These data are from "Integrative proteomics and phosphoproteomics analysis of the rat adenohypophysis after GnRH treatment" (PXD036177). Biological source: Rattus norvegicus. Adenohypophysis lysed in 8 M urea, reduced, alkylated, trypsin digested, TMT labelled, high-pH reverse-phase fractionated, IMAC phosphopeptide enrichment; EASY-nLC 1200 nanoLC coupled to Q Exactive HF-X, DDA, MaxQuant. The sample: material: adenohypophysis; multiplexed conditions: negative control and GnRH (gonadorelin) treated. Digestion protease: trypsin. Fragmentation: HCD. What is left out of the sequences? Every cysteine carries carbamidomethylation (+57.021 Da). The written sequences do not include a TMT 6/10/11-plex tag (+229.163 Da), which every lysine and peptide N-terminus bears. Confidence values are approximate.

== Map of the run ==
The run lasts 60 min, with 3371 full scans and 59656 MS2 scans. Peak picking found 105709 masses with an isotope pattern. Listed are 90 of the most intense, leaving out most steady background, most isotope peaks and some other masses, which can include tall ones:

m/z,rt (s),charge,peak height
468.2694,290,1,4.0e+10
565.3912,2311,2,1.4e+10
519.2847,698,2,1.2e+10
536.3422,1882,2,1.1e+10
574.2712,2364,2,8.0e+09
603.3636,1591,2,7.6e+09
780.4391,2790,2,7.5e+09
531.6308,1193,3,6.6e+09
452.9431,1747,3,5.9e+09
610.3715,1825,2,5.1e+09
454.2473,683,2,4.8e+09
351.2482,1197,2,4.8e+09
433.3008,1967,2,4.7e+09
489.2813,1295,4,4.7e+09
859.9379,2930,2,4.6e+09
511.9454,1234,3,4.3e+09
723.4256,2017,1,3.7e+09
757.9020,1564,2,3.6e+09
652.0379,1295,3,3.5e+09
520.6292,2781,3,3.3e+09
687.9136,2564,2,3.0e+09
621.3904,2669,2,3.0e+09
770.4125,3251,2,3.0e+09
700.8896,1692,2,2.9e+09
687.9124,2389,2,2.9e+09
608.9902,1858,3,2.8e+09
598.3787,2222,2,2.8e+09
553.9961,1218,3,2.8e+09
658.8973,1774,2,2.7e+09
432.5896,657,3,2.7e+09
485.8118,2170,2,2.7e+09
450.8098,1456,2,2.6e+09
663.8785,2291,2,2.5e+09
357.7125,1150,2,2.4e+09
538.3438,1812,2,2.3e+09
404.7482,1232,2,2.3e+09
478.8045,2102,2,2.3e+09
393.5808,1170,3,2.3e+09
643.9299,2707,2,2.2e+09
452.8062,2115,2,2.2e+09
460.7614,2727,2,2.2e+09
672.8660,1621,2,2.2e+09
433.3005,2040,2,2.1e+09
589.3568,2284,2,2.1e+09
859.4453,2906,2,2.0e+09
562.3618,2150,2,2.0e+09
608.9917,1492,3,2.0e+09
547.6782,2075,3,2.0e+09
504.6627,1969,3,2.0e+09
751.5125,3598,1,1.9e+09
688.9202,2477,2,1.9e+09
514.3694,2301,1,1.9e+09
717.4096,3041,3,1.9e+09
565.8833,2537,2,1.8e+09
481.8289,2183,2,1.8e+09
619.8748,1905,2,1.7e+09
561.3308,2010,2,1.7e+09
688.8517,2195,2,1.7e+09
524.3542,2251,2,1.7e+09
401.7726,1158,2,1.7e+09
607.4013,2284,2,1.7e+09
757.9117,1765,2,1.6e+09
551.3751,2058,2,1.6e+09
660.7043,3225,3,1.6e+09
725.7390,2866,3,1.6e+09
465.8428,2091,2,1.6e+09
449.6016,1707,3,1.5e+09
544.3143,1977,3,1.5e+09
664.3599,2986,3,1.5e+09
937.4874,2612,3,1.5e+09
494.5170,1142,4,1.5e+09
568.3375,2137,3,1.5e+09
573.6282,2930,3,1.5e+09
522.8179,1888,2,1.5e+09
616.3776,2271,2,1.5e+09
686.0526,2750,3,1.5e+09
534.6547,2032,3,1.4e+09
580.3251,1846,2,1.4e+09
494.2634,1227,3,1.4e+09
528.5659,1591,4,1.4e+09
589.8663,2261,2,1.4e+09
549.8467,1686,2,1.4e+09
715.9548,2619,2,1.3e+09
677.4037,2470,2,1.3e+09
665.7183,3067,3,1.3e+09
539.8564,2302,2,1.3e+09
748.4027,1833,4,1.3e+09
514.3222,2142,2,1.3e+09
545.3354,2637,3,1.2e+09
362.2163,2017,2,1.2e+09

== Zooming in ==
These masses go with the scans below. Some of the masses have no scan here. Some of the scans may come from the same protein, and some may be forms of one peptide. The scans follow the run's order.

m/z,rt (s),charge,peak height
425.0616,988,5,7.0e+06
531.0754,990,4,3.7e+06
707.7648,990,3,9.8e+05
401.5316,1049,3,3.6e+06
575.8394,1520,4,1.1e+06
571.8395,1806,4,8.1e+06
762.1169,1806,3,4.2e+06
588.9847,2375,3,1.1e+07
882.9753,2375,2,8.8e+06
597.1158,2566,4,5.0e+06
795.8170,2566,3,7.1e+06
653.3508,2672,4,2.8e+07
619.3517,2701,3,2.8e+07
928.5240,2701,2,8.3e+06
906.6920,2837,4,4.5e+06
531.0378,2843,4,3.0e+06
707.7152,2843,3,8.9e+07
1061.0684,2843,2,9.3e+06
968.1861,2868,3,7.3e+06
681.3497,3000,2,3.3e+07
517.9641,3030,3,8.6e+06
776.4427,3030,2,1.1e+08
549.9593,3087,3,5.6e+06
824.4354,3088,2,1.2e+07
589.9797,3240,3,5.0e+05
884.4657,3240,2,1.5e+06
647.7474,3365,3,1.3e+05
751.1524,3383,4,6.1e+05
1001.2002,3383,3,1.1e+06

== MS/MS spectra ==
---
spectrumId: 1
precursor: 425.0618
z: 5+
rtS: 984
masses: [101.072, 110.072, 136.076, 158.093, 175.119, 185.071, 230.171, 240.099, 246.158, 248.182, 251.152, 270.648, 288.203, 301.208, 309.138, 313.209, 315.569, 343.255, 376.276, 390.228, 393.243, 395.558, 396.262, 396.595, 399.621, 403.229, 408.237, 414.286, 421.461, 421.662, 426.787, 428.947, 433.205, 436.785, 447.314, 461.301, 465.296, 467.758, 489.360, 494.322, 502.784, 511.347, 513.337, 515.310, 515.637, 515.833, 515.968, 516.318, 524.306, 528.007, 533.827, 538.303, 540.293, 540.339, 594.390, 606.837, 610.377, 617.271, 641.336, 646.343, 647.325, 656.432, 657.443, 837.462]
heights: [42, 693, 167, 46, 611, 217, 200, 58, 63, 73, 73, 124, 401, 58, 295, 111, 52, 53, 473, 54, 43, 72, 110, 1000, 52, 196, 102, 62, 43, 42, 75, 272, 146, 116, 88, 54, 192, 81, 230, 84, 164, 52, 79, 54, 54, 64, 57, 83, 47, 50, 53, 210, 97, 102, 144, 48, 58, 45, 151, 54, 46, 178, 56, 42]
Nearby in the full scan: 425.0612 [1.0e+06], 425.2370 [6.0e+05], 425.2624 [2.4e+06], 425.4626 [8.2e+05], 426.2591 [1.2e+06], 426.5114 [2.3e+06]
Peptide call: KKQDPPVTHDLR
Estimated probability: 99%
Matched peaks: 396.595 b(4)+++, 110.072 imm. H, 175.119 y(1), 288.203 y(2), 428.947 b(5)+++, 230.171 intact tag, 403.229 y(3), 641.336 y(5), 594.390 b(4)++, 270.648 y(4)++, 540.293 y(4), 494.322 b(7)+++, 467.758 y(8)++, 461.301 b(6)+++, 315.569 b(2)+++, 528.007 b(8)+++, 158.093 y(1)-NH3, 421.461 precursor-H2O^5, 837.462 y(7), 421.662 precursor-NH3^5, 101.072 imm. Q

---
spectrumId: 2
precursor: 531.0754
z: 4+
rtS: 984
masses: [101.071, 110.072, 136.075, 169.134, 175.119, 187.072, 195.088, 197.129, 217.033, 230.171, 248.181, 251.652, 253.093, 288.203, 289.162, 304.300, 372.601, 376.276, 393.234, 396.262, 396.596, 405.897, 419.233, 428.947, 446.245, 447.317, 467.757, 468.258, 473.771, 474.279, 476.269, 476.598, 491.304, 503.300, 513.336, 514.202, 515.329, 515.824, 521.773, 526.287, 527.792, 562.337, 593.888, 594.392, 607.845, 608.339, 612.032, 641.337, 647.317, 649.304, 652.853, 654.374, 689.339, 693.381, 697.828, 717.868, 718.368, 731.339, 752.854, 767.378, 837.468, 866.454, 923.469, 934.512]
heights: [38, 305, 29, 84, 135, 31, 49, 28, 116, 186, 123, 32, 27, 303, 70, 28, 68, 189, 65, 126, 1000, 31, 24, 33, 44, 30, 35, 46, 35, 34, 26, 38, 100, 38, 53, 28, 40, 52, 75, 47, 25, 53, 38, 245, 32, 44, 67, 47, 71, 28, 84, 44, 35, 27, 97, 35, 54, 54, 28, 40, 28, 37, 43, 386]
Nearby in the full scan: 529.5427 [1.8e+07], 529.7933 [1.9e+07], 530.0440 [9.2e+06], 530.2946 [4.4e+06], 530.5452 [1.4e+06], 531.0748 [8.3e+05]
The same neutral mass as scan 1, in a different charge state and at about the same time. Recurring here: that scan's b(4)++, b(4)+++, b(5)+++, y(1), y(2), y(5) and y(8)++.
Peptide call: KKQDPPVTHDLR
Estimated probability: 90%
Matched peaks: 396.596 b(4)+++, 934.512 y(8), 110.072 imm. H, 288.203 y(2), 594.392 b(4)++, 230.171 intact tag, 175.119 y(1), 169.134 internal PV-CO, 647.317 internal PPVTHD, 612.032 b(10)+++, 641.337 y(5), 101.071 imm. Q, 467.757 y(8)++, 428.947 b(5)+++, 197.129 internal PV, 253.093 internal HD, 419.233 y(7)++

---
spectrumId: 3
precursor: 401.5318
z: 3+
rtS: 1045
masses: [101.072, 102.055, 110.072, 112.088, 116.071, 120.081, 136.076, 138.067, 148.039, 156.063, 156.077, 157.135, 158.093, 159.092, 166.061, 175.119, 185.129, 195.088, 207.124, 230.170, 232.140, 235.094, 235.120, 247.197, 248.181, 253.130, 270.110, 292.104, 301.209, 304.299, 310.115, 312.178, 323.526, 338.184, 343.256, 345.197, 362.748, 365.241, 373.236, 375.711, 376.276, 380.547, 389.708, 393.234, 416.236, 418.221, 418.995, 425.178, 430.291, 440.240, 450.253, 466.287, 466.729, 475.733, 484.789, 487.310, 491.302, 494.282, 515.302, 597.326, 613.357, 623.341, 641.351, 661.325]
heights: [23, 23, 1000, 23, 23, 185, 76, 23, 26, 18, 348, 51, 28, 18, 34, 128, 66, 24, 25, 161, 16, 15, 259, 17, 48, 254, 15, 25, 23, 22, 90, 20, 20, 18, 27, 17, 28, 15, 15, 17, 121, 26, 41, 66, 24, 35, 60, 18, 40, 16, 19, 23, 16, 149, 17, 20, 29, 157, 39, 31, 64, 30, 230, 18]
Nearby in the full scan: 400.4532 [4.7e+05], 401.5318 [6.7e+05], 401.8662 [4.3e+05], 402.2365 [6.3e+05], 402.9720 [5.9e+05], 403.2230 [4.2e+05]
Peptide call: YTFHGDPH
Estimated probability: 99%
Matched peaks: 110.072 imm. H, 156.077 y(1), 235.120 y(2)-H2O, 253.130 y(2), 641.351 b(3), 120.081 imm. F, 230.170 intact tag, 494.282 b(2), 475.733 b(6)++, 310.115 internal HGD, 136.076 imm. Y, 393.234 b(1), 613.357 a(3), 389.708 b(4)++, 418.221 b(5)++, 623.341 b(3)-H2O, 195.088 internal HG, 466.287 a(2), 138.067 y(1)-H2O, 425.178 y(4), 466.729 b(6)-H2O++, 365.241 a(1), 270.110 internal GDP

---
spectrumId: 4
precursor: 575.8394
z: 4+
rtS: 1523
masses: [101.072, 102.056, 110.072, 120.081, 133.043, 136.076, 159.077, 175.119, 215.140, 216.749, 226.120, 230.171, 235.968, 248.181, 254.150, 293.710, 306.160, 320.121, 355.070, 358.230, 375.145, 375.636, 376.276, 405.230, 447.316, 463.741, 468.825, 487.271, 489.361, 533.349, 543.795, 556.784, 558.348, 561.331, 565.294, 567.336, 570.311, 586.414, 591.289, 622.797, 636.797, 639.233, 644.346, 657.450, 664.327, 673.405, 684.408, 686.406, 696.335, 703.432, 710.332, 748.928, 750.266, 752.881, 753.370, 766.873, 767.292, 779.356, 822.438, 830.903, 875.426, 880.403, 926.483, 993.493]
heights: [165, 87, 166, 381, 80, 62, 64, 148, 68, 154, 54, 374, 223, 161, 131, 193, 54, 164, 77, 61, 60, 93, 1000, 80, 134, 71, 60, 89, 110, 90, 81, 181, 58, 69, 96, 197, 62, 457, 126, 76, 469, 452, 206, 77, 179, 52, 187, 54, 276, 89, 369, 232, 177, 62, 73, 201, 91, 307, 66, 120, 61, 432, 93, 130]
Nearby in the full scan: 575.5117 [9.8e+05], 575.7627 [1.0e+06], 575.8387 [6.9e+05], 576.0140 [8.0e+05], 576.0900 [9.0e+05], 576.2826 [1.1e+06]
Peptide call: KHLVESTNEM[Oxidation]APLK
Estimated probability: 99%
Matched peaks: 376.276 y(1), 586.414 y(3), 230.171 intact tag, 748.928 b(9)++, 293.710 y(3)++, 684.408 b(8)++, 110.072 imm. H, 489.361 y(2), 533.349 b(5)++, 102.056 imm. E, 657.450 y(4), 468.825 b(4)++

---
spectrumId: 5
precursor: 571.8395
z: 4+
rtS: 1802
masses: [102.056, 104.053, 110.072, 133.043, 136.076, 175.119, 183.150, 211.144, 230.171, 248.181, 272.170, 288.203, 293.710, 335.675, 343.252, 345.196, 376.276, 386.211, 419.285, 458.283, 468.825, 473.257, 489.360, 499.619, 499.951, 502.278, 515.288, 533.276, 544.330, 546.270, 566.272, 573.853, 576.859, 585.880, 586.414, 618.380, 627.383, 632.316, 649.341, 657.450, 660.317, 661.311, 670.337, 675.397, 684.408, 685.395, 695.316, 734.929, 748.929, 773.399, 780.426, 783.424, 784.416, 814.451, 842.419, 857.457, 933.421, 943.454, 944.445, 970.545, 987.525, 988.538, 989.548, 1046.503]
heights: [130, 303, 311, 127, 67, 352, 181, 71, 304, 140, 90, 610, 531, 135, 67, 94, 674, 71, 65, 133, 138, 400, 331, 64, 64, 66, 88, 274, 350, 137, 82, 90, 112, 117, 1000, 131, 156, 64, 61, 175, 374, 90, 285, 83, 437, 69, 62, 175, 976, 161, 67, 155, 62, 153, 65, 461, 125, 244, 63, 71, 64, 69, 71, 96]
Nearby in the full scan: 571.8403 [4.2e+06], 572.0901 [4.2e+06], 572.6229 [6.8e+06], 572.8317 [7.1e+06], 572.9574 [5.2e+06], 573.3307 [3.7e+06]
Compared with scan 4, this peptide measures about 16.00 Da lighter. Shared peaks include scan 4's b(4)++, b(8)++, b(9)++, y(1), y(2), y(3), y(3)++ and y(4).
Peptide call: KHLVESTNEMAPLK
Estimated probability: 99%
Matched peaks: 586.414 y(3), 748.929 b(9)++, 376.276 y(1), 293.710 y(3)++, 684.408 b(8)++, 489.360 y(2), 110.072 imm. H, 230.171 intact tag, 104.053 imm. M, 183.150 internal PL-CO, 657.450 y(4), 627.383 b(7)++, 814.451 b(10)++, 468.825 b(4)++, 618.380 b(7)-H2O++, 102.056 imm. E, 576.859 b(6)++, 675.397 b(8)-H2O++, 211.144 internal PL, 419.285 b(3)++, 499.951 b(9)+++ 13C, 499.619 b(9)+++
Likely co-fragmented peptide: DSNNLCLHFNPR/3 at m/z 572.62, with 175.119 y(1), 272.170 y(2), 546.270 b(3), 660.317 b(4), 670.337 y(5), 773.399 b(5), 783.424 y(6), 943.454 y(7)

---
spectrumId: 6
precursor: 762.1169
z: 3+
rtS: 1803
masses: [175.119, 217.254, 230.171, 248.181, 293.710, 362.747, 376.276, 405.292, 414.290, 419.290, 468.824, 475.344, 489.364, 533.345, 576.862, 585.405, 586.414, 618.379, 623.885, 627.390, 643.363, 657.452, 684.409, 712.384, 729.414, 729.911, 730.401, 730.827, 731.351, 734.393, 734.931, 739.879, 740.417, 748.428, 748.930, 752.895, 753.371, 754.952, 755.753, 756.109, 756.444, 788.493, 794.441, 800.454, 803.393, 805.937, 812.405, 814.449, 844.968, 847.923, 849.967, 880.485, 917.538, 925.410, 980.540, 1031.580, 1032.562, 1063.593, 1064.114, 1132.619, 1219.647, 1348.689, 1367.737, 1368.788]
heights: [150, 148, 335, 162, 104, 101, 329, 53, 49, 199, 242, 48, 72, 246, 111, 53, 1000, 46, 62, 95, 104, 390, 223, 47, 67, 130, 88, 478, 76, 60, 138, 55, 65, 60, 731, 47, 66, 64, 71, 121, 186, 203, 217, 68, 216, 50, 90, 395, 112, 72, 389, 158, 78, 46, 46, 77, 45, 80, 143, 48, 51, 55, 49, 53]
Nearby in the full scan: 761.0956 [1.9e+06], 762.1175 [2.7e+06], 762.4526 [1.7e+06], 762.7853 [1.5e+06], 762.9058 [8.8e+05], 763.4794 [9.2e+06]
The same neutral mass as scan 5, in a different charge state and at about the same time. Recurring here: that scan's b(8)++, b(9)++, b(10)++, y(1), y(2), y(3), y(3)++ and y(4).
Peptide call: KHLVESTNEMAPLK
Estimated probability: 99%
Matched peaks: 586.414 y(3), 748.930 b(9)++, 814.449 b(10)++, 657.452 y(4), 849.967 b(11)++, 230.171 intact tag, 376.276 y(1), 533.345 b(5)++, 468.824 b(4)++, 684.409 b(8)++, 788.493 y(5), 419.290 b(3)++, 756.444 precursor-NH3+++, 756.109 precursor-H2O+++, 576.862 b(6)++, 293.710 y(3)++, 362.747 b(2)++, 627.390 b(7)++, 917.538 y(6), 1031.580 y(7), 489.364 y(2), 740.417 b(9)-NH3++, 1348.689 y(10), 1219.647 y(9), 805.937 b(10)-NH3++, 1132.619 y(8), 618.379 b(7)-H2O++

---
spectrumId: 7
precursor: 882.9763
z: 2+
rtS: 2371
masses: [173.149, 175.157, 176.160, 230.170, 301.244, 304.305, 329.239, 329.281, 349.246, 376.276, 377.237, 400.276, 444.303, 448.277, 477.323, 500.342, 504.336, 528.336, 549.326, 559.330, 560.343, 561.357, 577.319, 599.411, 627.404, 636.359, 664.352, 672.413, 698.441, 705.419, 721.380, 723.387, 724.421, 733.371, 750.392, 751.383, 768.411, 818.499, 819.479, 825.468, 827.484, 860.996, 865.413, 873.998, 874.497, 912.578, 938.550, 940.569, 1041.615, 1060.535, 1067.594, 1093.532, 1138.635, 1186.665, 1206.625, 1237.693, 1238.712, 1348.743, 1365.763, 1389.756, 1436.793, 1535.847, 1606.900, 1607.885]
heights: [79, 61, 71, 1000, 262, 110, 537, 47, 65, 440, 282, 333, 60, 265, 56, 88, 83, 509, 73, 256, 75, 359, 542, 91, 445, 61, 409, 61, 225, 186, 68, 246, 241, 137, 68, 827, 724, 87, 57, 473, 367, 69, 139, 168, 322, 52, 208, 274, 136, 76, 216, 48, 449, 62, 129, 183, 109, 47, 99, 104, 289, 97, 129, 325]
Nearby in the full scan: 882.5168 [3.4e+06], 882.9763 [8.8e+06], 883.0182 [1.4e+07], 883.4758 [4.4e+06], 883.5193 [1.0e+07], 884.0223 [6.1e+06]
Peptide call: TIDLCNNPMTK
Estimated probability: 90%
Matched peaks: 230.170 intact tag, 376.276 y(1), 559.330 b(3), 705.419 y(4), 1206.625 y(8), 1060.535 b(7), 672.413 b(4), 444.303 b(2), 477.323 y(2), 1093.532 y(7)
Likely co-fragmented peptide: VAQVAEITYGQK/2 at m/z 883.02, with 400.276 b(2), 504.336 y(2), 528.336 b(3), 561.357 y(3), 627.404 b(4), 698.441 b(5), 724.421 y(4), 825.468 y(5), 827.484 b(6), 938.550 y(6), 940.569 b(7), 1041.615 b(8), 1067.594 y(7), 1138.635 y(8), 1365.763 y(10), 1389.756 b(11), 1436.793 y(11)

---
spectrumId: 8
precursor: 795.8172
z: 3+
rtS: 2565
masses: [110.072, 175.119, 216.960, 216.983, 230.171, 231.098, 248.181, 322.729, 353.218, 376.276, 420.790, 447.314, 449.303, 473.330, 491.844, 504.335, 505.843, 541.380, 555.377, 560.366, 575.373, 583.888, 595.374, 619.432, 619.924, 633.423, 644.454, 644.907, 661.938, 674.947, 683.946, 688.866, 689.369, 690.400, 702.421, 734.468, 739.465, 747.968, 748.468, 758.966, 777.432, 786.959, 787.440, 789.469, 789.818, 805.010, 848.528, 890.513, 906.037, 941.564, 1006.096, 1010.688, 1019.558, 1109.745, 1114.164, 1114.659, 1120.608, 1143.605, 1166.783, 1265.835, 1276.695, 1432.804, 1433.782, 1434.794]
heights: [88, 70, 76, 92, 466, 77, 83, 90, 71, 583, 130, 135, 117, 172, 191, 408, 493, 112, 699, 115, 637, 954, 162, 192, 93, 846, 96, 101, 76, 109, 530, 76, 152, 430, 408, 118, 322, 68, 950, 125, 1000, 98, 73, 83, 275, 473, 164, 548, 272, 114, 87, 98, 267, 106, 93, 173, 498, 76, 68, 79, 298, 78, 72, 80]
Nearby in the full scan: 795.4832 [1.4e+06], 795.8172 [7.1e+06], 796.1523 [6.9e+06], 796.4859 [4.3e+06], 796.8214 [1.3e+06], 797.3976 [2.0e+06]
Peptide call: GKPVGLVGVTELSDAQK
Estimated probability: 99%
Matched peaks: 777.432 y(5), 583.888 b(8)++, 748.468 b(11)++, 633.423 b(9)++, 555.377 b(7)++, 575.373 y(3), 376.276 y(1), 890.513 y(6), 683.946 b(10)++, 1120.608 y(8), 505.843 b(6)++, 805.010 b(12)++, 230.171 intact tag, 690.400 y(4), 504.335 y(2), 739.465 b(11)-H2O++, 1276.695 y(10), 789.818 precursor-H2O+++, 906.037 b(14)++, 1019.558 y(7), 848.528 b(13)++, 420.790 b(4)++, 449.303 b(5)++, 941.564 b(15)++, 674.947 b(10)-H2O++, 1109.745 b(7), 644.454 b(2), 322.729 b(2)++, 1265.835 b(9), 231.098 internal TE

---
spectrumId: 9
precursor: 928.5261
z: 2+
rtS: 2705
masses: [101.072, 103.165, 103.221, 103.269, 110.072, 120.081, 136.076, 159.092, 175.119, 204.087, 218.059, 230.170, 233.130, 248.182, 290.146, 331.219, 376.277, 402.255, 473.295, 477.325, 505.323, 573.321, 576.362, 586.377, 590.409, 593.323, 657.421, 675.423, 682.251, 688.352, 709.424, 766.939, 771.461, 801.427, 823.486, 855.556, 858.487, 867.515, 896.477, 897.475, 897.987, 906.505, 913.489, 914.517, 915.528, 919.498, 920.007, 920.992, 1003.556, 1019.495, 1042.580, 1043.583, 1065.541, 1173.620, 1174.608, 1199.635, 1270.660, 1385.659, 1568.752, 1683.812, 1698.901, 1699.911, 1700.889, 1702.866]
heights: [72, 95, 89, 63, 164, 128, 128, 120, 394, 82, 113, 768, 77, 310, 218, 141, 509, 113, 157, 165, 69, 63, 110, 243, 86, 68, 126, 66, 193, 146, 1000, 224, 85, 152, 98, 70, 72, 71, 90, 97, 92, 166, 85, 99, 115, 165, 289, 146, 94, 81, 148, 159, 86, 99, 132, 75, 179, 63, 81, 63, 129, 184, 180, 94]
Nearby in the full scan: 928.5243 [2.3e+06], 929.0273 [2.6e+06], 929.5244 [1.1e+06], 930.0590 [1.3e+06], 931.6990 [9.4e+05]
Peptide call: TAAIANSMNYLTK
Estimated probability: 99%
Matched peaks: 230.170 intact tag, 376.277 y(1), 920.007 precursor-NH3++, 586.377 b(4), 1270.660 y(9), 477.325 y(2), 473.295 b(3), 331.219 b(1), 136.076 imm. Y, 657.421 b(5), 402.255 b(2), 590.409 y(3), 771.461 b(6), 1199.635 y(8), 858.487 b(7), 867.515 y(5)

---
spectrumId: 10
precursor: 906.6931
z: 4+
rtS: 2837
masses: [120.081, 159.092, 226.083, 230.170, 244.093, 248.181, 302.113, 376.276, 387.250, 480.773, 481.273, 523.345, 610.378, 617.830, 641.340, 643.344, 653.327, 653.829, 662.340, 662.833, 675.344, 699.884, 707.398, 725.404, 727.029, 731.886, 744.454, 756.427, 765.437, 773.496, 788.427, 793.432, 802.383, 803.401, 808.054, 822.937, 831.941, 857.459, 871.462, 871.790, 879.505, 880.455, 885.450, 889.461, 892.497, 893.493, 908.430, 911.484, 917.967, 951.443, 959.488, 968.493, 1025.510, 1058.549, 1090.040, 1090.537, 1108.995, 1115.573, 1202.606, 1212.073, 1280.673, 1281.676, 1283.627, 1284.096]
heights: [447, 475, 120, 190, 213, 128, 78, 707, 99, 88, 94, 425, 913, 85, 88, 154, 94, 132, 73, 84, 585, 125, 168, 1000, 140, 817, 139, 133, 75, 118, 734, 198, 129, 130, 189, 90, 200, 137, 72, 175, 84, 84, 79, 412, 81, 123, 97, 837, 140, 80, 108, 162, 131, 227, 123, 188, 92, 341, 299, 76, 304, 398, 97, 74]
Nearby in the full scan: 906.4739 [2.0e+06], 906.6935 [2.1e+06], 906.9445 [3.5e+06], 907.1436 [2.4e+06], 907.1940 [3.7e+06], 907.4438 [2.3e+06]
Peptide call: KADM[Oxidation]ANEDLLSDGTNENESGFWDSFK
Estimated probability: 99%
Matched peaks: 725.404 y(4), 610.378 y(3), 911.484 y(5), 731.886 b(9)++, 788.427 b(10)++, 376.276 y(1), 675.344 b(8)++, 159.092 imm. W, 120.081 imm. F, 523.345 y(2), 889.461 b(12)++, 1115.573 y(7), 1202.606 y(8), 1058.549 y(6), 244.093 internal NE, 831.941 b(11)++, 230.170 intact tag, 1090.537 b(16)++ 13C, 707.398 y(4)-H2O, 968.493 b(14)++, 917.967 b(13)++, 1025.510 b(15)++, 1090.040 b(16)++, 226.083 internal NE-H2O, 773.496 b(3), 959.488 b(14)-H2O++, 387.250 b(3)++, 822.937 b(11)-H2O++, 617.830 b(7)++, 880.455 b(12)-H2O++, 302.113 internal WD

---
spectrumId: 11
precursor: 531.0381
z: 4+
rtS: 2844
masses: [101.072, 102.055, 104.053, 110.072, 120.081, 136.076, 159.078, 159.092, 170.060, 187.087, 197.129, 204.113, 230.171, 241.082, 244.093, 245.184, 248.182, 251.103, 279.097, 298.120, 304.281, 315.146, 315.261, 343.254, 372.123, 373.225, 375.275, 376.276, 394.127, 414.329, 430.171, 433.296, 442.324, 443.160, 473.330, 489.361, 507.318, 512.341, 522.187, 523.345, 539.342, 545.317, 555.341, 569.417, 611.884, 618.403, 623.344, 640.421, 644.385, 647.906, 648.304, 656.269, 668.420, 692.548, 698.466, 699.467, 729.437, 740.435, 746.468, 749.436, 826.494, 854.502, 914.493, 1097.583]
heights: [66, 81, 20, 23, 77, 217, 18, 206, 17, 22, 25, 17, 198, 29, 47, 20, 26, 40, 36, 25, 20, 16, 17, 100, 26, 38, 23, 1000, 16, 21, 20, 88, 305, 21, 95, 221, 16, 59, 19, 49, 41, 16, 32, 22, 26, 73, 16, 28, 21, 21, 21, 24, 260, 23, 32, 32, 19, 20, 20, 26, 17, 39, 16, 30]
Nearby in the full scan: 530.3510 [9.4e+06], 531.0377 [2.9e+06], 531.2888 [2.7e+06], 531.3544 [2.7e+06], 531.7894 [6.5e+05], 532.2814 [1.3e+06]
Peptide call: IVPEWQDYDQEIK
Estimated probability: 99%
Matched peaks: 376.276 y(1), 442.324 b(2), 668.420 b(4), 489.361 y(2), 136.076 imm. Y, 159.092 imm. W, 230.171 intact tag, 343.254 b(1), 102.055 imm. E, 618.403 y(3), 101.072 imm. Q, 244.093 internal QD, 251.103 internal DY-CO, 854.502 b(5), 279.097 internal DY, 1097.583 b(7), 640.421 a(4), 197.129 internal VP, 656.269 internal PEWQD, 414.329 a(2), 746.468 y(4), 430.171 internal WQD, 245.184 y(2)++, 729.437 y(4)-NH3, 522.187 internal QDYD, 315.261 a(1), 394.127 internal DYD, 315.146 internal WQ

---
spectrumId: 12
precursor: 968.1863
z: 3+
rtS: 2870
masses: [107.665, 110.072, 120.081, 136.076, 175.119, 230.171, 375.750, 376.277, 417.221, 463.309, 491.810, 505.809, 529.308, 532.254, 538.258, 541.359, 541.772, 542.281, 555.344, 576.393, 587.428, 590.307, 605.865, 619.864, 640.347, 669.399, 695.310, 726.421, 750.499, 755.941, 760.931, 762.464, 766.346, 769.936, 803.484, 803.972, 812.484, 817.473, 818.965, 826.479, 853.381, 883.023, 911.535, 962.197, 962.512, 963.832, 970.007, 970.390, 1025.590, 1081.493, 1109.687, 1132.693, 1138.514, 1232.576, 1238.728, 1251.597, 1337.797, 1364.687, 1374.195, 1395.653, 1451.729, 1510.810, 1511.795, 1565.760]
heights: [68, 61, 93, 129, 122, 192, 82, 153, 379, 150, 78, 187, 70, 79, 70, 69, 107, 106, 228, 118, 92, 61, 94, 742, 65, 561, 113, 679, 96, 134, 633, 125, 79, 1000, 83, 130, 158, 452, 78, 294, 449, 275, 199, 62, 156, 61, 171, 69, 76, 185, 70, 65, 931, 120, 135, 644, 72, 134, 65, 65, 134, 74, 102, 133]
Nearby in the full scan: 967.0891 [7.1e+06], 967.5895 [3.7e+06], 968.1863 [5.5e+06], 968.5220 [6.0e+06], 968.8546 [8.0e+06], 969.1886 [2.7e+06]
Peptide call: KYPYVEVNSILGIDSAYDQNR
Estimated probability: 99%
Matched peaks: 769.936 b(9)++, 1138.514 y(10), 619.864 b(6)++, 726.421 b(8)++, 1251.597 y(11), 760.931 b(9)-H2O++, 669.399 b(7)++, 817.473 b(10)-H2O++, 853.381 y(7), 417.221 y(3), 826.479 b(10)++, 883.023 b(11)++, 555.344 b(5)++, 911.535 b(12)++, 230.171 intact tag, 505.809 b(4)++, 1081.493 y(9), 962.512 precursor-NH3+++, 1238.728 b(6), 1364.687 y(12), 1451.729 y(13), 1565.760 y(14), 136.076 imm. Y, 175.119 y(1), 695.310 y(5), 750.499 b(2), 587.428 b(1), 375.750 b(2)++, 766.346 y(6), 532.254 y(4), 1025.590 b(14)++, 1337.797 b(7), 1109.687 b(5)

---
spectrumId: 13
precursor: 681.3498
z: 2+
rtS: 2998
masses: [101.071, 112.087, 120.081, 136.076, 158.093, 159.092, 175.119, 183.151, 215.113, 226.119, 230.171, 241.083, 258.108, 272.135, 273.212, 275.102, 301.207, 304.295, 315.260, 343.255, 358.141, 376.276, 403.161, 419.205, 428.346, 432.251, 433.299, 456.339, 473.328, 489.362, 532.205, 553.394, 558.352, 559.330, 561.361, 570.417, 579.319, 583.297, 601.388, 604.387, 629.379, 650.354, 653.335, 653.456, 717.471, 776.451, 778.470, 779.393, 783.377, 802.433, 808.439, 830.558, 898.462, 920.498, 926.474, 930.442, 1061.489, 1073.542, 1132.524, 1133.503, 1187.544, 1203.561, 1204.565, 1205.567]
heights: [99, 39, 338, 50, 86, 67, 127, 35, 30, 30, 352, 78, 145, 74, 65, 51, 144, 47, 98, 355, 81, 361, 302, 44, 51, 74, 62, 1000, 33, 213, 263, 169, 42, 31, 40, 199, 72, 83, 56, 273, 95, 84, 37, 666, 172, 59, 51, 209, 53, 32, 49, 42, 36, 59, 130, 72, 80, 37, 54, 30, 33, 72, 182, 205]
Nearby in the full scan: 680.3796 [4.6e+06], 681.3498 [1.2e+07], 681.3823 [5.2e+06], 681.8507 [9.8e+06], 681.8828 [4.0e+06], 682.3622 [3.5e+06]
Peptide call: AMFAEFFGGR
Estimated probability: 99%
Matched peaks: 230.171 intact tag, 120.081 imm. F, 779.393 b(5), 301.207 b(1), 926.474 b(6), 175.119 y(1), 158.093 y(1)-NH3, 650.354 b(4), 583.297 y(5), 1061.489 y(9), 432.251 b(2), 272.135 y(3)-NH3, 930.442 y(8), 579.319 b(3), 273.212 a(1), 783.377 y(7), 419.205 y(4)-NH3, 112.087 imm. R-NH3, 1073.542 b(7), 215.113 y(2)-NH3

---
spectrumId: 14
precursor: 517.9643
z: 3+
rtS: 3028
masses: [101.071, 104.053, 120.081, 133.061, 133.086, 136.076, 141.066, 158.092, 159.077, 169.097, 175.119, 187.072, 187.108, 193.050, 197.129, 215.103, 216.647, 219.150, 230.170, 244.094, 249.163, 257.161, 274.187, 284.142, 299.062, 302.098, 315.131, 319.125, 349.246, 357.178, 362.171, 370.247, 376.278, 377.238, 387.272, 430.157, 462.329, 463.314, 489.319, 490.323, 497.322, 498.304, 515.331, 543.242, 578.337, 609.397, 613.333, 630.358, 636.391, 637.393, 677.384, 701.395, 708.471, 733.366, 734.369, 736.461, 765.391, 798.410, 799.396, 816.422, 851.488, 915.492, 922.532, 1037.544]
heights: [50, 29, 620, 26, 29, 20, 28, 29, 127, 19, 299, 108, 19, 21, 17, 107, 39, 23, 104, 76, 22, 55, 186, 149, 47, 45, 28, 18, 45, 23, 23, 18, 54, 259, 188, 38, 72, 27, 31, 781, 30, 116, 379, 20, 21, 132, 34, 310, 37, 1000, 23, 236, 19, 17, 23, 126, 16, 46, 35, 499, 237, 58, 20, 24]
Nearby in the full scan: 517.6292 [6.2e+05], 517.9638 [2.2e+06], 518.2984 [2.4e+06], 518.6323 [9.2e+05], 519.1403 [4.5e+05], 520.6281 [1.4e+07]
Peptide call: FLFVDADQIVR
Estimated probability: 99%
Matched peaks: 637.393 b(3), 490.323 b(2), 120.081 imm. F, 816.422 y(7), 515.331 y(4), 630.358 y(5), 175.119 y(1), 377.238 b(1), 851.488 b(5), 701.395 y(6), 387.272 y(3), 274.187 y(2), 609.397 a(3), 159.077 internal DA-CO, 736.461 b(4), 498.304 y(4)-NH3, 187.072 internal DA, 215.103 internal VD, 230.170 intact tag, 244.094 internal DQ, 462.329 a(2), 915.492 y(8), 257.161 y(2)-NH3, 101.071 imm. Q, 798.410 y(7)-H2O, 349.246 a(1), 302.098 internal DAD, 430.157 internal DADQ, 799.396 y(7)-NH3, 613.333 y(5)-NH3, 497.322 y(4)-H2O, 158.092 y(1)-NH3, 315.131 internal ADQ, 1037.544 b(7), 357.178 internal DQI, 362.171 internal FVD, 922.532 b(6), 187.108 internal VD-CO, 708.471 a(4), 370.247 y(3)-NH3

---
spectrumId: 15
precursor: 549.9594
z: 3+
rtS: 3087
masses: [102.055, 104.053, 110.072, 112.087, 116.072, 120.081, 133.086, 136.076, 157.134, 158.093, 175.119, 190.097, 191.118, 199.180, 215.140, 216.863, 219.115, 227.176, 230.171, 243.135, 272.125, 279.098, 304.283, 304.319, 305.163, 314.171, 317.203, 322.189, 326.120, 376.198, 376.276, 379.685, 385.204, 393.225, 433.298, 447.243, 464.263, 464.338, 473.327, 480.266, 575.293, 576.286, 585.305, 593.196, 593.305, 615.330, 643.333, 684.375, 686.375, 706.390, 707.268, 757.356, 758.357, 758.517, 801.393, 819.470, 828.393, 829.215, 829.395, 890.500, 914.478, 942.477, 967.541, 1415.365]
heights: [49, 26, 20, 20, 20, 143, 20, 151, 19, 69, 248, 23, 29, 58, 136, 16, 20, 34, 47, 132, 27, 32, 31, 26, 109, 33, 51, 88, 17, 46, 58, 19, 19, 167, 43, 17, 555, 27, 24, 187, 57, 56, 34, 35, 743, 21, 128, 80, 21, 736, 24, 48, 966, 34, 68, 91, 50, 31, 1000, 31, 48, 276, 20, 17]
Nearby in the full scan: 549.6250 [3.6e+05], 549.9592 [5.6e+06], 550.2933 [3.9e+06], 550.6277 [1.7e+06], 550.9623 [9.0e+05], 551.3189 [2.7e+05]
Peptide call: SYYDAILEAAFR
Estimated probability: 99%
Matched peaks: 829.395 b(5), 758.357 b(4), 593.305 y(5), 706.390 y(6), 464.263 y(4), 942.477 b(6), 175.119 y(1), 480.266 b(2), 393.225 y(3), 136.076 imm. Y, 120.081 imm. F, 215.140 internal LE-CO, 243.135 internal LE, 643.333 b(3), 305.163 y(2)-NH3, 819.470 y(7), 322.189 y(2), 158.093 y(1)-NH3, 199.180 internal IL-CO, 575.293 y(5)-H2O, 317.203 b(1), 102.055 imm. E, 914.478 a(6), 230.171 intact tag, 376.198 y(3)-NH3, 227.176 internal IL, 314.171 internal LEA, 279.098 internal YD, 191.118 internal AF-CO, 272.125 internal EAA, 615.330 a(3), 219.115 internal AF, 112.087 imm. R-NH3

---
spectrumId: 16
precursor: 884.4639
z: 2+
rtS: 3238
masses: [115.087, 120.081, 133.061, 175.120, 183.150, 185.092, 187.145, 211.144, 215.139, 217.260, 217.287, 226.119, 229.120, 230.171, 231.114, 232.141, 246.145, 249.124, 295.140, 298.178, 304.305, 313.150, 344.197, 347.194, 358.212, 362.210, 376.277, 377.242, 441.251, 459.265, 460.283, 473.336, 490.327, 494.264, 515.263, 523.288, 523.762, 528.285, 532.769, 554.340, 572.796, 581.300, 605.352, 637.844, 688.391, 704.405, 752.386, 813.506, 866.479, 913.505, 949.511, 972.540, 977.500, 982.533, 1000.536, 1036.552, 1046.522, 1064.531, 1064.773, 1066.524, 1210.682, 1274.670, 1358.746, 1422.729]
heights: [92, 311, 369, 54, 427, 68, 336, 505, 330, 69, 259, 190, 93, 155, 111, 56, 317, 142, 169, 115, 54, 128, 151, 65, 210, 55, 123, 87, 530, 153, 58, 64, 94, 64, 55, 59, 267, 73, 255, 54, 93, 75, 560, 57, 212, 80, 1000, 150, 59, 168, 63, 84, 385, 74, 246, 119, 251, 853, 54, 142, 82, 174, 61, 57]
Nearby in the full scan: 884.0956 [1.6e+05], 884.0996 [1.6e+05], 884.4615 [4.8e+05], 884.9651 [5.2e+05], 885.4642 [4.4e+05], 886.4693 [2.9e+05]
Peptide call: FLDM[Oxidation]PQSPLFTLN
Estimated probability: 99%
Matched peaks: 752.386 b(4), 1064.531 b(7), 605.352 b(3), 977.500 b(6), 133.061 y(1), 246.145 y(2), 120.081 imm. F, 1046.522 b(7)-H2O, 1000.536 b(7)-CH4SO, 688.391 b(4)-CH4SO, 358.212 internal PLF, 1274.670 b(9), 295.140 internal PQS-H2O, 913.505 b(6)-CH4SO, 230.171 intact tag, 459.265 internal PLFT, 344.197 internal LFT-H2O, 313.150 internal PQS, 298.178 internal SPL, 490.327 b(2), 229.120 y(2)-NH3, 377.242 b(1), 704.405 y(6), 347.194 y(3), 494.264 y(4), 949.511 a(6), 523.288 internal PQSPL, 362.210 internal LFT

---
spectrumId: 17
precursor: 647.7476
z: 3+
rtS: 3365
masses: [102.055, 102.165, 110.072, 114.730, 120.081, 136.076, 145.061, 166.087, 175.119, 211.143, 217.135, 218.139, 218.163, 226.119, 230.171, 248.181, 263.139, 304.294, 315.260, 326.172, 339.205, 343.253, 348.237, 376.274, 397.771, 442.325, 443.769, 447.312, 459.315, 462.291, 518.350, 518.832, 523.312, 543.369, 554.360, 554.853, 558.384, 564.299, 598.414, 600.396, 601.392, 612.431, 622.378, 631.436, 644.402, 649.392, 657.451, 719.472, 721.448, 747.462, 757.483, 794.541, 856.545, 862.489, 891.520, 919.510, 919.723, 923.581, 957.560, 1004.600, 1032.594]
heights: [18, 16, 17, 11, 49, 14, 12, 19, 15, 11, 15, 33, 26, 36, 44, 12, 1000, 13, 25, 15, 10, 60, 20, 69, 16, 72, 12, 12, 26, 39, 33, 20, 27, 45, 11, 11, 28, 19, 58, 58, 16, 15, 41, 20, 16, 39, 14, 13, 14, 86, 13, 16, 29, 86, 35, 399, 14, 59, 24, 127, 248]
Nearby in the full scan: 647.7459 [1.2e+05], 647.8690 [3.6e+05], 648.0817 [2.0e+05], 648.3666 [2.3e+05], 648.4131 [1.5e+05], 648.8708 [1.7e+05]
Peptide call: ILAAPVELALVVM[Oxidation]K
Estimated probability: 90%
Matched peaks: 376.274 y(1), 343.253 b(1), 923.581 b(7), 598.414 b(4), 230.171 intact tag, 622.378 y(3), 558.384 y(3)-CH4SO, 523.312 y(2), 459.315 y(2)-CH4SO, 315.260 a(1), 102.055 imm. E, 794.541 b(6), 657.451 y(4)-CH4SO, 721.448 y(4)

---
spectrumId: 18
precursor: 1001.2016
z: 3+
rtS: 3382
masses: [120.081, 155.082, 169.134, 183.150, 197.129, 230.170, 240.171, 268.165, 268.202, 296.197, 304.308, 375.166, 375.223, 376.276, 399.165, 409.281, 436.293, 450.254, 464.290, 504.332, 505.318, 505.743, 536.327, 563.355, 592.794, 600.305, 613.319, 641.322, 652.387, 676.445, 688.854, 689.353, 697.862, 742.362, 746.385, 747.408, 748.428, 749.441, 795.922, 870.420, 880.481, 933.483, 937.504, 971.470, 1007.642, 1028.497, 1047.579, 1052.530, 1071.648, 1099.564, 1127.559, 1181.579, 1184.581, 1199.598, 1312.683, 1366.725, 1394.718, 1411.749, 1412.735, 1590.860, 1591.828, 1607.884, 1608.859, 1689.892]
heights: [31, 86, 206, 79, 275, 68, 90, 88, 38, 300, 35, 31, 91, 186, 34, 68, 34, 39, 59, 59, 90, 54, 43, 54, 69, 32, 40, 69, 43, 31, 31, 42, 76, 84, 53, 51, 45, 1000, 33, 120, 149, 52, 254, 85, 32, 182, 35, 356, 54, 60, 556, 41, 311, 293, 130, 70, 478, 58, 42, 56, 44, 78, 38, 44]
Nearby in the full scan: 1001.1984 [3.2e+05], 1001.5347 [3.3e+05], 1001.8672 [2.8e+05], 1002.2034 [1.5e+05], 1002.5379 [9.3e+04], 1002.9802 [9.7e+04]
Peptide call: GYYEQTGVGPLPVVLFN[Deamidated]GMPFEK
Estimated probability: 99%
Matched peaks: 749.441 y(4), 1127.559 b(8), 1394.718 b(11), 1052.530 y(7), 1184.581 b(9), 296.197 internal PVV, 1199.598 y(8), 197.129 internal PV, 937.504 y(6), 169.134 internal PV-CO, 376.276 y(1), 1028.497 b(7), 880.481 y(5), 1312.683 y(9), 870.420 b(5), 375.223 y(4)++, 505.318 y(2), 268.165 internal GPL, 155.082 internal GP, 971.470 b(6), 742.362 b(4), 1607.884 y(12), 697.862 y(10)-NH3++, 1366.725 a(11), 409.281 internal LPVV, 230.170 intact tag, 1099.564 a(8), 1411.749 y(10), 1689.892 b(14), 652.387 y(3), 1181.579 y(8)-H2O, 613.319 b(3), 450.254 b(2), 795.922 y(12)-NH3++, 600.305 y(8)++, 120.081 imm. F

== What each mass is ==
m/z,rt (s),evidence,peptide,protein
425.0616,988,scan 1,KKQDPPVTHDLR,Dnajb1
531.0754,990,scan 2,KKQDPPVTHDLR,Dnajb1
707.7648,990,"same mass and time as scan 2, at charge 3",KKQDPPVTHDLR,Dnajb1
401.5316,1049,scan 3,YTFHGDPH,Dnajb1
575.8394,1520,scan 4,KHLVESTNEM[Oxidation]APLK,Uggt1
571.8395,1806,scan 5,KHLVESTNEMAPLK,Uggt1
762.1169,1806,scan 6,KHLVESTNEMAPLK,Uggt1
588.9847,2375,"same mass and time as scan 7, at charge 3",TIDLCNNPMTK,Uggt1
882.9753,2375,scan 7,TIDLCNNPMTK,Uggt1
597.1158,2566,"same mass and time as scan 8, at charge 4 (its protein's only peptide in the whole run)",GKPVGLVGVTELSDAQK,Sugp1 (rests on one peptide)
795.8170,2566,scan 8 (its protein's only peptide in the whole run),GKPVGLVGVTELSDAQK,Sugp1 (rests on one peptide)
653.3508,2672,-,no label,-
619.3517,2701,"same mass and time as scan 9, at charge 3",TAAIANSMNYLTK,Uggt1
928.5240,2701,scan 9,TAAIANSMNYLTK,Uggt1
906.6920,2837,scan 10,KADM[Oxidation]ANEDLLSDGTNENESGFWDSFK,Uggt1
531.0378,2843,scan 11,IVPEWQDYDQEIK,Uggt1
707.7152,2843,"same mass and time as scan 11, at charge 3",IVPEWQDYDQEIK,Uggt1
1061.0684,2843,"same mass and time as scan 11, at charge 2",IVPEWQDYDQEIK,Uggt1
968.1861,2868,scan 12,KYPYVEVNSILGIDSAYDQNR,Uggt1
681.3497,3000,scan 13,AMFAEFFGGR,Dnajb1
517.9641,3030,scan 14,FLFVDADQIVR,Uggt1
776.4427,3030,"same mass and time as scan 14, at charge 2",FLFVDADQIVR,Uggt1
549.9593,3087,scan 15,SYYDAILEAAFR,Uggt1
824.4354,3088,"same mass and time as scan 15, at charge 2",SYYDAILEAAFR,Uggt1
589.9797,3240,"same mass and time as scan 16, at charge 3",FLDM[Oxidation]PQSPLFTLN,Uggt1
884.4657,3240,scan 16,FLDM[Oxidation]PQSPLFTLN,Uggt1
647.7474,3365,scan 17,ILAAPVELALVVM[Oxidation]K,Uggt1
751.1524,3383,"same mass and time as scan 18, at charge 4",GYYEQTGVGPLPVVLFN[Deamidated]GMPFEK,Uggt1
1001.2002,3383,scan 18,GYYEQTGVGPLPVVLFN[Deamidated]GMPFEK,Uggt1

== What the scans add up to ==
- Scans 1, 2, 3 and 13: 3 peptides of DnaJ heat shock protein family (Hsp40) member B1 (Dnajb1, D3ZUU5). These scans cover residues 208-225 and 274-285 of its 456 residues.
- Scans 4, 5, 6, 7, 9, 10, 11, 12, 14, 15, 16, 17 and 18: 11 peptides of UDP-glucose:glycoprotein glucosyltransferase 1 (Uggt1, Q9JLA3). These scans cover residues 97-108, 306-319, 334-347, 596-616, 621-643, 732-744, 1061-1073, 1212-1237, 1354-1364, 1489-1499 and 1509-1521 of its 1551 residues.